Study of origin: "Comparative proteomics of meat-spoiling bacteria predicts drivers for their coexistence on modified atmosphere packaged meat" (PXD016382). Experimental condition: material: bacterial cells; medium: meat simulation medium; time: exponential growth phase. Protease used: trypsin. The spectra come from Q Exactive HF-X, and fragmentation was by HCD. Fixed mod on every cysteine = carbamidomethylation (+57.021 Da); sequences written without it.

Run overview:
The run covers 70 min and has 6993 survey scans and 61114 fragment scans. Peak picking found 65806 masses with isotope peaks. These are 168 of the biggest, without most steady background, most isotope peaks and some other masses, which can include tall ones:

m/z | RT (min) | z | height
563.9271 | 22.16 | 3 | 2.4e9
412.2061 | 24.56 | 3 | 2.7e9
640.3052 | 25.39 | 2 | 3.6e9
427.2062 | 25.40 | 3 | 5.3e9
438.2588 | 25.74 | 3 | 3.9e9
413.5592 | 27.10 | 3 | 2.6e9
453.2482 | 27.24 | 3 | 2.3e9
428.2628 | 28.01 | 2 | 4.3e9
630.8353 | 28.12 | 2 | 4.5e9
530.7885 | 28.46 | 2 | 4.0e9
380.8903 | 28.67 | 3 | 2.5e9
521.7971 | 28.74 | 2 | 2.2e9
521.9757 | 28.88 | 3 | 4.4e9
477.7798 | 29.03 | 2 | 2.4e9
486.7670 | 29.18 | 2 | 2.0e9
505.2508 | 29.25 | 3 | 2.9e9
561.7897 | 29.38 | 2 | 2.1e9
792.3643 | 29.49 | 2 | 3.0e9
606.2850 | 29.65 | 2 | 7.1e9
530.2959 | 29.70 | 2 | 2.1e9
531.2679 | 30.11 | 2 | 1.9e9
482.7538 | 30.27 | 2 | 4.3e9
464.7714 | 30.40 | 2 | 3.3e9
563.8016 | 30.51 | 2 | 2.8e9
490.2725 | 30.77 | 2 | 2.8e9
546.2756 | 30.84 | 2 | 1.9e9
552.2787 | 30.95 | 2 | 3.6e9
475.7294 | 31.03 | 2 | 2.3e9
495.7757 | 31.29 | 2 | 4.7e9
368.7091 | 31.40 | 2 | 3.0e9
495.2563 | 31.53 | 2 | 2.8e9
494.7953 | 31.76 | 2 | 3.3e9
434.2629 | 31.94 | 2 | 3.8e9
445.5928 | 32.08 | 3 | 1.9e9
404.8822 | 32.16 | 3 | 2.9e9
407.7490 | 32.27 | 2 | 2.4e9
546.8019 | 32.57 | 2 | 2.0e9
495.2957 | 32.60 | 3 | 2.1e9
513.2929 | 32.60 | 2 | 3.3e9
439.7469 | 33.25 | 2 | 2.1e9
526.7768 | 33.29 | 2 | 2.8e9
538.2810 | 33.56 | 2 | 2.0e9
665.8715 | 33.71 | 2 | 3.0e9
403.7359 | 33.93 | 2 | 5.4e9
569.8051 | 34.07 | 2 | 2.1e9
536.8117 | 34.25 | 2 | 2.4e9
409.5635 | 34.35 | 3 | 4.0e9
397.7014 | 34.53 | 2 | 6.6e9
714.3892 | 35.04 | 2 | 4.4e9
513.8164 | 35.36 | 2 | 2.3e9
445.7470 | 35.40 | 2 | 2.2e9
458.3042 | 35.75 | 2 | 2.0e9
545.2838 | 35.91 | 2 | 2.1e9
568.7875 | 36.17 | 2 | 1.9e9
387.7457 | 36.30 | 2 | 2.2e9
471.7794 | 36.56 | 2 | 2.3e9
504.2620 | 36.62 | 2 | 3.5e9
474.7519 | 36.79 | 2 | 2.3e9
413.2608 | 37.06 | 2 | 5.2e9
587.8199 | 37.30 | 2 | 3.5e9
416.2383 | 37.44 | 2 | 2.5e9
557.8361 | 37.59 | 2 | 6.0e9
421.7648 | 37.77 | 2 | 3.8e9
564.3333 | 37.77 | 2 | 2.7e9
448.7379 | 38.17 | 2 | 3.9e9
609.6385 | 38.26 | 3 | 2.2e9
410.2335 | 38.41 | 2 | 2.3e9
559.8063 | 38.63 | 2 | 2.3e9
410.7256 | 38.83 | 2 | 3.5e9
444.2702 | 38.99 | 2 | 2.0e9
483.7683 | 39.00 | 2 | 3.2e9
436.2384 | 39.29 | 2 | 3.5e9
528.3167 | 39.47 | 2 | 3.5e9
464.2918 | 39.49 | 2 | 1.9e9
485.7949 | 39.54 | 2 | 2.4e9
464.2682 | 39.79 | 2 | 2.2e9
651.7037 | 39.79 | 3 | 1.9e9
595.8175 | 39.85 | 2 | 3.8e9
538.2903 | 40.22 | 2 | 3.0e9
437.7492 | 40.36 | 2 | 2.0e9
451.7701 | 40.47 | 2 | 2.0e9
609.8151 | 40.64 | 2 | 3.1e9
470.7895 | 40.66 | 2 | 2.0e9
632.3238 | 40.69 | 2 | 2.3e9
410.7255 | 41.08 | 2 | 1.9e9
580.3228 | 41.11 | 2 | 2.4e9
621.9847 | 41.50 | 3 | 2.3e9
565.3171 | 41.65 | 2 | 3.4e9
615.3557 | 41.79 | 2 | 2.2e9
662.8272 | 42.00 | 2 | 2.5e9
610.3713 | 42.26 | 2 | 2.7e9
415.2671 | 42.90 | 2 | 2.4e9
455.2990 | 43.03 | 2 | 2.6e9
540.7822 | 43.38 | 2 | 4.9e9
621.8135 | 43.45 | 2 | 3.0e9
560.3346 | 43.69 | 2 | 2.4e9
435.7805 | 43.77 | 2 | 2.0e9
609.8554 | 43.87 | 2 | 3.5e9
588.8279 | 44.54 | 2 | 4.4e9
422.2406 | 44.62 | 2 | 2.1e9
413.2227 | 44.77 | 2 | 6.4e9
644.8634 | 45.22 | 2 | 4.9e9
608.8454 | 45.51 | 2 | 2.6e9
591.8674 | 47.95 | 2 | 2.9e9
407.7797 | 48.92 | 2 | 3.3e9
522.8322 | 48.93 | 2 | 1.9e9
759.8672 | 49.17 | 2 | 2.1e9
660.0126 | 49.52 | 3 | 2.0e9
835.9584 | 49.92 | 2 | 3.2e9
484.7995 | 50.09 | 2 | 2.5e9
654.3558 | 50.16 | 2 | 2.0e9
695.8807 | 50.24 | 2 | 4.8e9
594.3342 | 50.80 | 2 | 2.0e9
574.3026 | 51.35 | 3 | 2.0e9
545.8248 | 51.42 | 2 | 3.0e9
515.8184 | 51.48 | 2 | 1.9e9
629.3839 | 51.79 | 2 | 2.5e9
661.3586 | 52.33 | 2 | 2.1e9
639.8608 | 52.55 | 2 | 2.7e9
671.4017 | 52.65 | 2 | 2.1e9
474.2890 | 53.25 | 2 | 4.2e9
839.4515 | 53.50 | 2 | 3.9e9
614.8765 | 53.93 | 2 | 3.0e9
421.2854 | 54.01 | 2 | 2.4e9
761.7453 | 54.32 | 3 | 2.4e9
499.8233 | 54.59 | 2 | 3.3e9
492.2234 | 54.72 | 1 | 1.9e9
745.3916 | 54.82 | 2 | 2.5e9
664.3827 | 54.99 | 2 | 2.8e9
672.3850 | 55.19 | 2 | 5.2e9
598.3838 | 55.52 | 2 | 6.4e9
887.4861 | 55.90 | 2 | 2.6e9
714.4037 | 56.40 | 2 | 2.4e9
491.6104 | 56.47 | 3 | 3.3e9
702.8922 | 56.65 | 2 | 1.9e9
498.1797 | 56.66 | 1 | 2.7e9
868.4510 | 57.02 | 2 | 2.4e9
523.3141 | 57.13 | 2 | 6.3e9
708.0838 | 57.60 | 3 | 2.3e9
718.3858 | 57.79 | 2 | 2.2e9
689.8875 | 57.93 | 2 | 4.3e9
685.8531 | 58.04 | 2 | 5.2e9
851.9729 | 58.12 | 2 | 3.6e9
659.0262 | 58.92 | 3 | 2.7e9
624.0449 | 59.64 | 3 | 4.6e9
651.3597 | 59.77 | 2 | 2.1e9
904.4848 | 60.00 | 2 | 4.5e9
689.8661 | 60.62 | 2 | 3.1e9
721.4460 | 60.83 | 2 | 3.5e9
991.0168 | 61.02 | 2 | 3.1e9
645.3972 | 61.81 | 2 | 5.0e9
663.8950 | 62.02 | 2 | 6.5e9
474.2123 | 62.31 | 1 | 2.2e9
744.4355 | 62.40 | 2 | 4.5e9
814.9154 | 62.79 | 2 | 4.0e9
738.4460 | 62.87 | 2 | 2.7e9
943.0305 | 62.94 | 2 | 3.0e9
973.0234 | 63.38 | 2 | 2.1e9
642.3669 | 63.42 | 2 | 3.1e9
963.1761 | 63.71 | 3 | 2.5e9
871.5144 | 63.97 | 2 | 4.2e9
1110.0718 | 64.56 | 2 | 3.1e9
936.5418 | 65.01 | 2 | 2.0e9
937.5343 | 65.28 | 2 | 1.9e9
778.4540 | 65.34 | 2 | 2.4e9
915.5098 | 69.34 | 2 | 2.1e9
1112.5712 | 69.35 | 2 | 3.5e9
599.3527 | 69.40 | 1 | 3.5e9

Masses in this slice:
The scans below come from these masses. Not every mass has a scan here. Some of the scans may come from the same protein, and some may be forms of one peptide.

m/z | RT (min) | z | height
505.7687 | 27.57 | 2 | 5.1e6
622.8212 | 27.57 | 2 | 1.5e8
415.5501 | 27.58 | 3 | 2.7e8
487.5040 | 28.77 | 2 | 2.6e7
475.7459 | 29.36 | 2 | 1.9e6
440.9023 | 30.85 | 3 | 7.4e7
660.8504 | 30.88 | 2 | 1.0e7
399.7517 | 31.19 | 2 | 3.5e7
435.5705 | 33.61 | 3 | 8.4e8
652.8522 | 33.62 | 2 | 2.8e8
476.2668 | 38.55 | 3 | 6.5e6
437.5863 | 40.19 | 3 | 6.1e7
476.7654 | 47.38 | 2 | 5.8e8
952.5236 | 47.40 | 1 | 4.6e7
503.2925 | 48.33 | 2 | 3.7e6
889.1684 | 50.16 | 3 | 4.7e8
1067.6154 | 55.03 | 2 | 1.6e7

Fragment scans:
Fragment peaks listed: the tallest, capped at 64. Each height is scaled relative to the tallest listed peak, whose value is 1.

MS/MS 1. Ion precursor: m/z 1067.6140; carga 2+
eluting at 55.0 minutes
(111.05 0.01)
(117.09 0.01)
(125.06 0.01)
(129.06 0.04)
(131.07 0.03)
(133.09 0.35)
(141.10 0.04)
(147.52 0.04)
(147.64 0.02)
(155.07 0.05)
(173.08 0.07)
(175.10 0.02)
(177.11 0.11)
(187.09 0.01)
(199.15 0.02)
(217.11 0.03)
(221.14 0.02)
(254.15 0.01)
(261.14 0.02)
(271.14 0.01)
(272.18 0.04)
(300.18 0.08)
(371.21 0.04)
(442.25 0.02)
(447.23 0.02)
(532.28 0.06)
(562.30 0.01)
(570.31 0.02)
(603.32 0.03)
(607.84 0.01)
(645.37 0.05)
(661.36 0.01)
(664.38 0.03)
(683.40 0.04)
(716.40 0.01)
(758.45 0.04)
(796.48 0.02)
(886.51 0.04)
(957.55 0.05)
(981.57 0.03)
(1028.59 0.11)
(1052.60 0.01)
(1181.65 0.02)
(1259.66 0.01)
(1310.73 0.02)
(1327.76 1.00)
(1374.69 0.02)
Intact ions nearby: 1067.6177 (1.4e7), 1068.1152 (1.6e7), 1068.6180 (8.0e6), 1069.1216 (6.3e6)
Likeliest peptide: unassigned

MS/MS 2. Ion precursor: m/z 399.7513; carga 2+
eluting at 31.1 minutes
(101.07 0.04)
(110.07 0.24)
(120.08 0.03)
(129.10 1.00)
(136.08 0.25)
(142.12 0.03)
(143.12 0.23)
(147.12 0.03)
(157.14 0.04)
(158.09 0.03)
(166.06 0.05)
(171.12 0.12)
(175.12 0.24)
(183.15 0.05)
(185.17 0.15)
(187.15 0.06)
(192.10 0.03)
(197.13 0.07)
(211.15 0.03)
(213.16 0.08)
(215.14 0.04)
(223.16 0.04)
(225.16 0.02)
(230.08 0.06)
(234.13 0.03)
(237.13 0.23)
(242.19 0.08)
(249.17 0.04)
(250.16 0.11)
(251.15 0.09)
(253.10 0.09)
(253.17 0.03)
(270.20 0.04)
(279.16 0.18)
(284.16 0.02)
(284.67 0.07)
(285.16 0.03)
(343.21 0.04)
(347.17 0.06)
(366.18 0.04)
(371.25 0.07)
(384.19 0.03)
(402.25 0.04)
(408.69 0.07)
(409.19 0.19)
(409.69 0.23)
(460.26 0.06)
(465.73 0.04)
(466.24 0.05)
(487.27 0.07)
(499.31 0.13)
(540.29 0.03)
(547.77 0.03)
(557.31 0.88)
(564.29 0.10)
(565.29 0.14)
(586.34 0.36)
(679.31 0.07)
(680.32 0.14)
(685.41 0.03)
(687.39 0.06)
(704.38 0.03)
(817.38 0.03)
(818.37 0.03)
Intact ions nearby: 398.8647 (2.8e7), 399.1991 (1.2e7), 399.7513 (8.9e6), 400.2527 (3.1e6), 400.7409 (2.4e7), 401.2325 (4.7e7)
Likeliest peptide: LKPLGDR
Probability correct: 0.85
Ion assignments:
y1-NH3: 158.09
y1: 175.12
b2-NH3: 225.16
b2: 242.19
y5++: 279.16
y6++: 343.21
y3: 347.17
y4: 460.26
y5-NH3: 540.29
y5: 557.31
y6: 685.41

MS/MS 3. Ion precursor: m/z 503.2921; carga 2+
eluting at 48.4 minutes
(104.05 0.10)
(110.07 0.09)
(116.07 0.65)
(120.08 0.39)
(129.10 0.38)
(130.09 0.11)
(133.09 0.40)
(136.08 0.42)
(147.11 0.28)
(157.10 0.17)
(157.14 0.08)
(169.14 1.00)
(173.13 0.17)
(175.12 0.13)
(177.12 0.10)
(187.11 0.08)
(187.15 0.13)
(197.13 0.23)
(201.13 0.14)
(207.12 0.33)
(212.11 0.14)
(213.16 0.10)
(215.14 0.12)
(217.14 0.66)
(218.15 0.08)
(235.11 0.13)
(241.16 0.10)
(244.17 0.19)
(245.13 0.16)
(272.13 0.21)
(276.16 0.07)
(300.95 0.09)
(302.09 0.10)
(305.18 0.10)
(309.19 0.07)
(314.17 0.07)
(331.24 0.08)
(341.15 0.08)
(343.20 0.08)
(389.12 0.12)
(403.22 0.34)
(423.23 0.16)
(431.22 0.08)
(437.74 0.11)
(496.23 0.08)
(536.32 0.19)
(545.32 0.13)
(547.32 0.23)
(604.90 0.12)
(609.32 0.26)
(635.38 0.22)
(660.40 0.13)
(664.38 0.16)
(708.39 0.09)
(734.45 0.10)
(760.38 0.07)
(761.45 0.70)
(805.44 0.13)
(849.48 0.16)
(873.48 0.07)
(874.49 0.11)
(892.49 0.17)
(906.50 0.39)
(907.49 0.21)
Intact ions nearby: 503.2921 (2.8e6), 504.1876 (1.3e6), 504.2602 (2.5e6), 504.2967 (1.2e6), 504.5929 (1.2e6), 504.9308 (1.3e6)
Likeliest peptide: VGDVVLFEK
Probability correct: 0.99
Ion assignments:
imm. F: 120.08
a2: 129.10
y1-NH3: 130.09
y1: 147.11
b2: 157.10
b3: 272.13
y2: 276.16
int. DVV: 314.17
y3: 423.23
y4: 536.32
y5: 635.38
y6: 734.45
y7: 849.48
y8: 906.50

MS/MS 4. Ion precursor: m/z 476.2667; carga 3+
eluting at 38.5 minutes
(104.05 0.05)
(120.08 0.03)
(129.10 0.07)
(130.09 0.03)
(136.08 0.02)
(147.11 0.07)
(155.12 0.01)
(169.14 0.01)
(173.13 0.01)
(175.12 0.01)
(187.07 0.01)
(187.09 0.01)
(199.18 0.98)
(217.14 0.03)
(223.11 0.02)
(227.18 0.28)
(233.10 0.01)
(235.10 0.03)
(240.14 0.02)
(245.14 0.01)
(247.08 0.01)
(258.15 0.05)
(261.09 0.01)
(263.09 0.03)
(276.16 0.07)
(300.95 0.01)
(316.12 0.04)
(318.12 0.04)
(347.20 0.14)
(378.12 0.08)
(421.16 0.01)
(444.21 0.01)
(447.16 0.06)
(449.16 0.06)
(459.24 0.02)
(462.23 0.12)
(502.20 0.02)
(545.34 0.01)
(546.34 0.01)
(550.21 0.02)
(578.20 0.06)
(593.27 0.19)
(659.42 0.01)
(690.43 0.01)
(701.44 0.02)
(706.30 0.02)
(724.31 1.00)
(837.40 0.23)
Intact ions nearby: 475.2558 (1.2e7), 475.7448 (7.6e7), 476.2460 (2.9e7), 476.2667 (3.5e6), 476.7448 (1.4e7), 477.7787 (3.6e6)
Likeliest peptide: not identified

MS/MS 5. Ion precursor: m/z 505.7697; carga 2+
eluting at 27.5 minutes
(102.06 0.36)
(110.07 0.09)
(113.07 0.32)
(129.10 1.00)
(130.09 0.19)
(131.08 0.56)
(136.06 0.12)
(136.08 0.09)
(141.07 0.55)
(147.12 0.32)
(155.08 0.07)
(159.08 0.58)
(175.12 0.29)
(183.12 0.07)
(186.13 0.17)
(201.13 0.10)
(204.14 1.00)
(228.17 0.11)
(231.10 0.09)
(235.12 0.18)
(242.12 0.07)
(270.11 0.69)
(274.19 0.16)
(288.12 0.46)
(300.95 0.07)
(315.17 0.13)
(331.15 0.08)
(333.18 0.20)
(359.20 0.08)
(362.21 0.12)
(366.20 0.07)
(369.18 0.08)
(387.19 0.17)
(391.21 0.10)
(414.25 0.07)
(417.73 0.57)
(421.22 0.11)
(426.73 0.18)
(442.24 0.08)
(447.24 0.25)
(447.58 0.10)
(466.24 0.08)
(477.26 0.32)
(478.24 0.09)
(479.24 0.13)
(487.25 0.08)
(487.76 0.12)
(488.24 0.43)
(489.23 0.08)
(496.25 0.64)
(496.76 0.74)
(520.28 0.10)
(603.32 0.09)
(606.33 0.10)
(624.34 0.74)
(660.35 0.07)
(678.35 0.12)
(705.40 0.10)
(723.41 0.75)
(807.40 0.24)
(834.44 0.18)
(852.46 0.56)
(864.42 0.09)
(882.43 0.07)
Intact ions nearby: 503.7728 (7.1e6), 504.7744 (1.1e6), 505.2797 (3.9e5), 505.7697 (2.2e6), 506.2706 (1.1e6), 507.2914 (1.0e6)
Likeliest peptide: GTEVKYEGK
Probability correct: 0.99
Ion assignments:
imm. E: 102.06
y1-H2O: 129.10
y1-NH3: 130.09
a2: 131.08
imm. Y: 136.08
b2-H2O: 141.07
y1: 147.12
b2: 159.08
y2-H2O: 186.13
y2: 204.14
int. VK: 228.17
int. TE: 231.10
b3-H2O: 270.11
b3: 288.12
y3-H2O: 315.17
y3: 333.18
a4: 359.20
y6++: 362.21
b4-H2O: 369.18
b4: 387.19
y7-H2O++: 417.73
int. KYE: 421.22
y7++: 426.73
y8++: 477.26
y4-H2O: 478.24
y4: 496.25
parent-H2O++: 496.76
int. EVKY: 520.28
y5-H2O: 606.33
y5: 624.34
b6-H2O: 660.35
y6-H2O: 705.40
y6: 723.41
b7: 807.40
y7-H2O: 834.44
y7: 852.46
b8: 864.42

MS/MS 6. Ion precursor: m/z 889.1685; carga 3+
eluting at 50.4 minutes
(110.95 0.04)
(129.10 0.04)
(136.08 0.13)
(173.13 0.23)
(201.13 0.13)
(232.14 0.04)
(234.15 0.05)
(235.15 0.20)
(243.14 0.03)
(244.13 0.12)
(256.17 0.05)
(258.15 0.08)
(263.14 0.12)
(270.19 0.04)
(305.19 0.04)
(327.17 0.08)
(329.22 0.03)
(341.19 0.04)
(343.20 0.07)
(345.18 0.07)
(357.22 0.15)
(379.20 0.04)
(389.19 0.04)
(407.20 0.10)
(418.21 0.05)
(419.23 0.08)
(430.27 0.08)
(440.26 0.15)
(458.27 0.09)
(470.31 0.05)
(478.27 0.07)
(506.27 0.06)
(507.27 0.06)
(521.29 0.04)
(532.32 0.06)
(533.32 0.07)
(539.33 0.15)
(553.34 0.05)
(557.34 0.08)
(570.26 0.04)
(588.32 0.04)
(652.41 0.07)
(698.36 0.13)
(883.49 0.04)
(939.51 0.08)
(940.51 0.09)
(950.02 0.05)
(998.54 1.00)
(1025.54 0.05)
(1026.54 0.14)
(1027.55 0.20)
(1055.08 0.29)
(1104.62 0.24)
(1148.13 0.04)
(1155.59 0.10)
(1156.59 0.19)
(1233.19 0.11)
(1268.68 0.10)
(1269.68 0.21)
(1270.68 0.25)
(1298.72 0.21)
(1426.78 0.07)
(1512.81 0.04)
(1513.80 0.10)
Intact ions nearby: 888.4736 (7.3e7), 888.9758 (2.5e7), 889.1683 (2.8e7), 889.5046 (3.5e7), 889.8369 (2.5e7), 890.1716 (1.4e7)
Likeliest peptide: TVSGIVLPGSAQEKPQTGTIIAVGEGR
Probability correct: 0.90
Ion assignments:
a2: 173.13
b2: 201.13
y2: 232.14
int. VSG: 244.13
int. EK: 258.15
int. GIV: 270.19
b4-H2O: 327.17
b4: 345.18
int. VSGI: 357.22
y4: 418.21
a5: 430.27
b5-H2O: 440.26
b5: 458.27
y10-NH3++: 478.27
b6-H2O: 539.33
b6: 557.34
int. PGSAQE: 570.26
y6: 588.32
b7-H2O: 652.41
parent-NH3+++: 883.49
y19++: 950.02
y20++: 998.54
y21++: 1055.08
y22++: 1104.62
y25++: 1233.19
y13: 1298.72

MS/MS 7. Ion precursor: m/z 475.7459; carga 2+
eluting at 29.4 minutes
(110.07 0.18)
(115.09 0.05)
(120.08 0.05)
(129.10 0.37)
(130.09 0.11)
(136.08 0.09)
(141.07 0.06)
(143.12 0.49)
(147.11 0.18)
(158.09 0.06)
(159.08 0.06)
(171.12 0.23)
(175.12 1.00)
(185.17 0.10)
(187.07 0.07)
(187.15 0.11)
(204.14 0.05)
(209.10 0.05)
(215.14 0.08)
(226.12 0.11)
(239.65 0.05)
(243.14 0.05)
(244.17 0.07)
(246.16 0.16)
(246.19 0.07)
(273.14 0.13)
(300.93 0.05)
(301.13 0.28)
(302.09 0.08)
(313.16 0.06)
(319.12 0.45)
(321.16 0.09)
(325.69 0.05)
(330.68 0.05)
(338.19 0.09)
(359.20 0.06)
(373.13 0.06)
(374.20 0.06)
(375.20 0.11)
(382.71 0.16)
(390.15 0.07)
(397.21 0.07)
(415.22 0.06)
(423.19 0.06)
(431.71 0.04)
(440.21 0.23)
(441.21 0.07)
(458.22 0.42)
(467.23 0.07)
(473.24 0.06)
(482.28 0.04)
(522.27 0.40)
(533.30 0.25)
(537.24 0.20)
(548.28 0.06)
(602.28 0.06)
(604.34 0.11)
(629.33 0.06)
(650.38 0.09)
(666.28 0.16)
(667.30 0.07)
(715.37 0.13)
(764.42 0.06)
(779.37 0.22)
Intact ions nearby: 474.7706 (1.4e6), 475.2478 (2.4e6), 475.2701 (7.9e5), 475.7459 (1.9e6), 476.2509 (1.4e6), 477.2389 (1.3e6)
Likeliest peptide: no confident match

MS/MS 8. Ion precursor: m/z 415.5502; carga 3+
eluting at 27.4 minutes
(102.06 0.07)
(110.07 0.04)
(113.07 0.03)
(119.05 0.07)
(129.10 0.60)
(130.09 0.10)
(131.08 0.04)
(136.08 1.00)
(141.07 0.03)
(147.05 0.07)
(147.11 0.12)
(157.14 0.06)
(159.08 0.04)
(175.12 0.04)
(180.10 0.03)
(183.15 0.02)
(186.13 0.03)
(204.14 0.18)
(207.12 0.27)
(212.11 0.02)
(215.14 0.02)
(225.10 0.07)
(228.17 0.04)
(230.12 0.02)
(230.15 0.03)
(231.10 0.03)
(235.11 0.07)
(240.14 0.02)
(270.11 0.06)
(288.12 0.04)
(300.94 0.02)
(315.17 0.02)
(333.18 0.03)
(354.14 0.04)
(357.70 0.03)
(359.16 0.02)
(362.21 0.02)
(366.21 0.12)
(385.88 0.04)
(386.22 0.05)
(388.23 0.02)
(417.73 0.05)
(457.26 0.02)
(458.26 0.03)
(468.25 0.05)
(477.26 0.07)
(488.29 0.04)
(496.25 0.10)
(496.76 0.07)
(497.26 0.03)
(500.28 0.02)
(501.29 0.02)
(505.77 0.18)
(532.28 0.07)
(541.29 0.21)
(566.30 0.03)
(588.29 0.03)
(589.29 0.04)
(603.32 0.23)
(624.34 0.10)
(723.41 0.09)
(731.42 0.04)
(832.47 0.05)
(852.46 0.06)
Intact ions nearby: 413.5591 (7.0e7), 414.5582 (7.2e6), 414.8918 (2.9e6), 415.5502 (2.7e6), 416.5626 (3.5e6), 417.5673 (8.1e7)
Against scan 5, the neutral mass is about 234.10 Da heavier. The two peak together, so the shorter may have broken off the longer in the ion source. Recurring here: that scan's y2, y3, y4, y5, y6, y6++, y7 and y8++.
Likeliest peptide: YAGTEVKYEGK
Probability correct: 0.99
Ion assignments:
imm. E: 102.06
y1-H2O: 129.10
y1-NH3: 130.09
int. GT-CO: 131.08
imm. Y: 136.08
int. GT-H2O: 141.07
y1: 147.11
int. GT: 159.08
y2-H2O: 186.13
y2: 204.14
a2: 207.12
int. AGT-H2O: 212.11
int. VK: 228.17
int. AGT: 230.12
int. TE: 231.10
b2: 235.11
int. GTE-H2O: 270.11
int. GTE: 288.12
y3-H2O: 315.17
y3: 333.18
int. AGTE: 359.16
y6++: 362.21
y7-H2O++: 417.73
y8-H2O++: 468.25
y8++: 477.26
y4: 496.25
y9-H2O++: 496.76
y9-NH3++: 497.26
y9++: 505.77
y10-H2O++: 532.28
y10++: 541.29
y5: 624.34
y6: 723.41
y7: 852.46

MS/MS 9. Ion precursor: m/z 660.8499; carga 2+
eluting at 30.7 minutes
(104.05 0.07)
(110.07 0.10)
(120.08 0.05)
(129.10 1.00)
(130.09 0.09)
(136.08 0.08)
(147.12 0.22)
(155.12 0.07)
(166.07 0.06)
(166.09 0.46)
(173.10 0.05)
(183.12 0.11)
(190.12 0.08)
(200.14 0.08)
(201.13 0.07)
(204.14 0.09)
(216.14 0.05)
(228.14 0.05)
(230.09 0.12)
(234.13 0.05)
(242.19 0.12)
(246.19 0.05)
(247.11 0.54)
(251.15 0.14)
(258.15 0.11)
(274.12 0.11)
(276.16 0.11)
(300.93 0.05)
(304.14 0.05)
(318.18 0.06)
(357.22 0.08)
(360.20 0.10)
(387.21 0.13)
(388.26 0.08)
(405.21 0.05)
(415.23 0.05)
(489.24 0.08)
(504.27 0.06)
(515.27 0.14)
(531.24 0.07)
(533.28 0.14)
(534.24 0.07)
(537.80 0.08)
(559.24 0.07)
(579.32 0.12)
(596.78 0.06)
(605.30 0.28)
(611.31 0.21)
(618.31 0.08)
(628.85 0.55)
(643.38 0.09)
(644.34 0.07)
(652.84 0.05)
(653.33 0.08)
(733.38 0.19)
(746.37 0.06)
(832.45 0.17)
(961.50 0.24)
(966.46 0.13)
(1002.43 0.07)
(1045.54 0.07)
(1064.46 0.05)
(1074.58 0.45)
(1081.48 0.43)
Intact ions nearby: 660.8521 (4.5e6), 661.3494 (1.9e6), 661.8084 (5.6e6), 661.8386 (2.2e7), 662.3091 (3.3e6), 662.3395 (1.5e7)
Likeliest peptide: VM(ox)IEVAKEEEK
Probability correct: 0.99
Ion assignments:
imm. M: 104.05
y1-H2O: 129.10
y1-NH3: 130.09
y1: 147.12
b2-CH4SO: 183.12
b2: 247.11
y2-H2O: 258.15
y2: 276.16
b3: 360.20
y3: 405.21
b4: 489.24
y4: 534.24
y9++: 537.80
y10-CH4SO++: 579.32
y10++: 611.31
parent-CH4SO++: 628.85
y5-H2O: 644.34
y6: 733.38
y7: 832.45
y8: 961.50
b9: 1045.54
y9: 1074.58
Likely also present: LKDGYQNWNGK (2+, m/z 661.84): y2 204.14, b2 242.19, y3 318.18, b3 357.22, y4 504.27, y5 618.31, y6 746.37, y8 966.46, y9 1081.48

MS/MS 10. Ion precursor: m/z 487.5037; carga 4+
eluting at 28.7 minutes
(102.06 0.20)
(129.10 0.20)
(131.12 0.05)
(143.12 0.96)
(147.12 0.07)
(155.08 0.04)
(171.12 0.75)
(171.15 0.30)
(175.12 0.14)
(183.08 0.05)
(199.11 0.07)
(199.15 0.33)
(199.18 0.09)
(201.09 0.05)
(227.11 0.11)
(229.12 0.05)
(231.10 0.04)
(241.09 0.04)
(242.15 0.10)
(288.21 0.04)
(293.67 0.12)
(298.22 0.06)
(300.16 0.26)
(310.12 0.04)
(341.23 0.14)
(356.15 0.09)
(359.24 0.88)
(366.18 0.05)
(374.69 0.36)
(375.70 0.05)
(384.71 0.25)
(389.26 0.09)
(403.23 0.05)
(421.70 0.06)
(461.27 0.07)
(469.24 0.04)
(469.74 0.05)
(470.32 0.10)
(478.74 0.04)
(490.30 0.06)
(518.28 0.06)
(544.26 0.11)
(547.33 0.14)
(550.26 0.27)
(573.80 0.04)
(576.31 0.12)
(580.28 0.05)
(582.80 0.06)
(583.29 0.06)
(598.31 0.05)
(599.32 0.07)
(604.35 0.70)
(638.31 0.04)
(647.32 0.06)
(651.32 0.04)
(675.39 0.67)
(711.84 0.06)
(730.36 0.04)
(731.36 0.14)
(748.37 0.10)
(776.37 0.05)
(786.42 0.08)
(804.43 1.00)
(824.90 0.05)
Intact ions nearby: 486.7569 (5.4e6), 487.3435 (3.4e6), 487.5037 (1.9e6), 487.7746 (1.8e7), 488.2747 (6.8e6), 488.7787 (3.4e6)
Likeliest peptide: not identified

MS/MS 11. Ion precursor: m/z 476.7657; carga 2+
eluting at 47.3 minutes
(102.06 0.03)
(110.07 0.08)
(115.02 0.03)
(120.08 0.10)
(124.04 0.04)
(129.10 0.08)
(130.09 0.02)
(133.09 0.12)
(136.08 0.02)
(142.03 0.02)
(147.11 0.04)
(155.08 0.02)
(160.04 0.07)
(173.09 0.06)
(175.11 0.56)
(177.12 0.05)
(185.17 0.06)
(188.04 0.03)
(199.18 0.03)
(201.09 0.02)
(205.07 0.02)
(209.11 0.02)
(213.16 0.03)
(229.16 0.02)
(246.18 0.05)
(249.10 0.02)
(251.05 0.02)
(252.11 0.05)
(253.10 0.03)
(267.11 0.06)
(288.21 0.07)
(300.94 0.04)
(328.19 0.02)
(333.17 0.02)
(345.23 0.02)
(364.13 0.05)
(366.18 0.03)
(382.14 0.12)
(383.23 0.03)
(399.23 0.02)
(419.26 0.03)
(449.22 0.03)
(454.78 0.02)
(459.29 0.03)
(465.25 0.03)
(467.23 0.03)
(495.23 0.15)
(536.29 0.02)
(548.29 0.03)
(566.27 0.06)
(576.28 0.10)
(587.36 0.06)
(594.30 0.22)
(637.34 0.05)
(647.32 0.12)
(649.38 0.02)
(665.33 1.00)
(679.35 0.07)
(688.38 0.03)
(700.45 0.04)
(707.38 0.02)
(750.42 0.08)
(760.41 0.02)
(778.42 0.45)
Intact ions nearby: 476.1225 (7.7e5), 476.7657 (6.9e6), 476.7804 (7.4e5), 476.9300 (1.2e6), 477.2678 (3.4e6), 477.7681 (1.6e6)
Likeliest peptide: EHDLVAIVG
Probability correct: 0.99
Ion assignments:
a1: 102.06
imm. H: 110.07
y2: 175.11
int. LV-CO: 185.17
int. LV: 213.16
b2-H2O: 249.10
int. HD: 253.10
b2: 267.11
int. DLV: 328.19
b6++: 333.17
b3-H2O: 364.13
int. HDL: 366.18
b3: 382.14
int. DLVA: 399.23
int. HDLV: 465.25
a4: 467.23
b4: 495.23
b5-H2O: 576.28
b5: 594.30
a6: 637.34
b6-H2O: 647.32
b6: 665.33
a7: 750.42
b7-H2O: 760.41
b7: 778.42

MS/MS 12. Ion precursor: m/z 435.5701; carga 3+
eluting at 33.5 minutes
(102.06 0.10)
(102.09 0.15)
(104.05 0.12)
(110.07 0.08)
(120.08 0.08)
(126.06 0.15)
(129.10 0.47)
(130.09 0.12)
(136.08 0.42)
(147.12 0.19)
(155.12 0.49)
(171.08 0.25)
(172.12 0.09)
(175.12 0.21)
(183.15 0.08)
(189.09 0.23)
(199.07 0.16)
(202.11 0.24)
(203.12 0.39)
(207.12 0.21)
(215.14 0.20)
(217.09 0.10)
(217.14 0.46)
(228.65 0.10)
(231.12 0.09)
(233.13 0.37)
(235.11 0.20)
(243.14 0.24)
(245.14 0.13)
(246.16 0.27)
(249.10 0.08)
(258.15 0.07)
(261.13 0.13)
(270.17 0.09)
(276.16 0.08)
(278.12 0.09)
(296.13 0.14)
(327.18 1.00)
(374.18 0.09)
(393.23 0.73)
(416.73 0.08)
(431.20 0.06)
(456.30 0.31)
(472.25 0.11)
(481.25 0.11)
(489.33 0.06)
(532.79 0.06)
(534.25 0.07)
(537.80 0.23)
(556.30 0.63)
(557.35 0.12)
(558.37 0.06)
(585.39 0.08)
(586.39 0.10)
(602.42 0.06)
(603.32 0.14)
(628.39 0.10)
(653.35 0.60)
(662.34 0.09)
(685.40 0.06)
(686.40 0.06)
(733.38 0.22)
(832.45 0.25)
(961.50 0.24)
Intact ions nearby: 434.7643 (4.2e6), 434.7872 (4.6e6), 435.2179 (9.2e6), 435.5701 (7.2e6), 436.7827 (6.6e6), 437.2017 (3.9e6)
Compared with scan 9, the neutral mass is about 16.00 Da lighter. Recurring here: scan 9's y1, y2, y4, y6, y7, y8 and y9++. Shifted by that mass, divided by the ion's charge: that scan's b2 to 231.12, y10++ to 603.32.
Likeliest peptide: VMIEVAKEEEK
Probability correct: 0.99
Ion assignments:
imm. E: 102.06
imm. M: 104.05
y1-H2O: 129.10
y1-NH3: 130.09
y1: 147.12
a2: 203.12
b2: 231.12
y2-H2O: 258.15
y2: 276.16
int. MIE: 374.18
y7++: 416.73
y8-H2O++: 472.25
y8++: 481.25
y4: 534.25
y9++: 537.80
y10++: 603.32
y5: 662.34
y6: 733.38
y7: 832.45
y8: 961.50

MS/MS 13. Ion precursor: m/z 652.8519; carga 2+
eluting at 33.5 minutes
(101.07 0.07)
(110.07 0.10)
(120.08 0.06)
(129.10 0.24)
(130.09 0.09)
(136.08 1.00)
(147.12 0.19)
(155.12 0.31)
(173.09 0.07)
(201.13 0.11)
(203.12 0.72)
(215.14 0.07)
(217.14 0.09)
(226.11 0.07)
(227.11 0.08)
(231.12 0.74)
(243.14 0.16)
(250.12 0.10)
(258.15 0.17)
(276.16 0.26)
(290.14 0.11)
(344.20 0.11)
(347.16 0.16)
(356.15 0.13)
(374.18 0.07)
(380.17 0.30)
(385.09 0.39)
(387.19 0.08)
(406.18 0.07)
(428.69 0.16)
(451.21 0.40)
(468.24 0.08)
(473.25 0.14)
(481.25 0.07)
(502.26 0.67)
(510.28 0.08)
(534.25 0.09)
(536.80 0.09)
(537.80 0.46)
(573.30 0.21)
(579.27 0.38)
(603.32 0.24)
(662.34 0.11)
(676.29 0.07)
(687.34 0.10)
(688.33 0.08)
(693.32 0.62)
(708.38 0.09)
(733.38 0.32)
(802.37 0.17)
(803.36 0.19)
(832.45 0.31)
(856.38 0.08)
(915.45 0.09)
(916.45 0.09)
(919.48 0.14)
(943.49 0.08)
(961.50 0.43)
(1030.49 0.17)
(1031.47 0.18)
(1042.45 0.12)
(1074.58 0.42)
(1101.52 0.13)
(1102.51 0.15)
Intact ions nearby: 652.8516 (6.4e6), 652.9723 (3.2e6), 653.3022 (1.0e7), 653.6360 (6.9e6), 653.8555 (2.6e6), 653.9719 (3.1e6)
Same neutral mass as scan 12, in a different charge state and at about the same time. The peaks in common include scan 12's y4, y5, y6, y7, y8, y8++, y9++ and y10++.
Likeliest peptide: VMIEVAKEEEK
Probability correct: 0.99
Ion assignments:
y1-H2O: 129.10
y1-NH3: 130.09
y1: 147.12
a2: 203.12
b2: 231.12
y2-H2O: 258.15
y2: 276.16
b3: 344.20
int. MIE: 374.18
y3-H2O: 387.19
b4: 473.25
y8++: 481.25
y4: 534.25
y9++: 537.80
y10++: 603.32
y5: 662.34
y6: 733.38
y7: 832.45
y8-H2O: 943.49
y8: 961.50
y9: 1074.58

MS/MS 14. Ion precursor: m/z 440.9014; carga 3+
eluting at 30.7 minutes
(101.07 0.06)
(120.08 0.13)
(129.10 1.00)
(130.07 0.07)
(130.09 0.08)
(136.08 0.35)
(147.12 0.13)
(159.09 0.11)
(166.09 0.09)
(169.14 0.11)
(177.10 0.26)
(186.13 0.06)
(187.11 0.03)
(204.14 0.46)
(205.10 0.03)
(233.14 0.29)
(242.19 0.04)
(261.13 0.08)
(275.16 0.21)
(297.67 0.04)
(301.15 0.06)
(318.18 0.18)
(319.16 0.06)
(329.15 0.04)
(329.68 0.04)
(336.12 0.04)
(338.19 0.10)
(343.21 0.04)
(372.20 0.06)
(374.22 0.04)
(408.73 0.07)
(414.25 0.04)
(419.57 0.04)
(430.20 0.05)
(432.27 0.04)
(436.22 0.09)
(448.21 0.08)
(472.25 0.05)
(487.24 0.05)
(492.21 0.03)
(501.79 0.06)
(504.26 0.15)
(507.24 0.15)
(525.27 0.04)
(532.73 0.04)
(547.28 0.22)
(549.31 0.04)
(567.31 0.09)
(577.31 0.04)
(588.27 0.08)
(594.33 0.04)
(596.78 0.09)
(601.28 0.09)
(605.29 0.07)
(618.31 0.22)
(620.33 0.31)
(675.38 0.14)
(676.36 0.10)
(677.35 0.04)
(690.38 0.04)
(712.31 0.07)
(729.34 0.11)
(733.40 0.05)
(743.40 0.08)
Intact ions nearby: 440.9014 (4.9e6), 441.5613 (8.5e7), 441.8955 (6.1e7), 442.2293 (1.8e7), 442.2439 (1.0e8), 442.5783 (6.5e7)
Likeliest peptide: VM(ox)IEVAKEEEK
Probability correct: 0.50
Ion assignments:
y2-NH3++: 130.07
y1-NH3: 130.09
y1: 147.12

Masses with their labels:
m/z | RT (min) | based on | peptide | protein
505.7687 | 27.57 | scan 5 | GTEVKYEGK | groES
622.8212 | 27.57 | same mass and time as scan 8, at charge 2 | YAGTEVKYEGK | groES
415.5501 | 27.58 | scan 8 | YAGTEVKYEGK | groES
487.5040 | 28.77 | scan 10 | unassigned | -
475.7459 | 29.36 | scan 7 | unassigned | -
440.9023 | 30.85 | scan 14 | VM(ox)IEVAKEEEK (uncertain) | groES, if the peptide is right
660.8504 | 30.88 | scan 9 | VM(ox)IEVAKEEEK | groES
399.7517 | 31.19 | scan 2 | LKPLGDR | groES
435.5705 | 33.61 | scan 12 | VMIEVAKEEEK | groES
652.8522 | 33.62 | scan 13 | VMIEVAKEEEK | groES
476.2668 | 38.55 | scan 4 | unassigned | -
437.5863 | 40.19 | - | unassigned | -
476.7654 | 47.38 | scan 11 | EHDLVAIVG | groES
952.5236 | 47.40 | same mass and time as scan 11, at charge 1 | EHDLVAIVG | groES
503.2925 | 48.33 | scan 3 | VGDVVLFEK | groES
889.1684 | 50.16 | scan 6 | TVSGIVLPGSAQEKPQTGTIIAVGEGR | groES
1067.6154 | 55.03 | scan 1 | unassigned | -

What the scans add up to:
- Scans 2, 3, 5, 6, 8, 9, 11, 12 and 13: 7 peptides of Co-chaperonin GroES (groES, A0A2R7ZWK1). These scans cover residues 2-46, 60-79 and 86-94 of its 94 residues. Scan 14 may belong here too.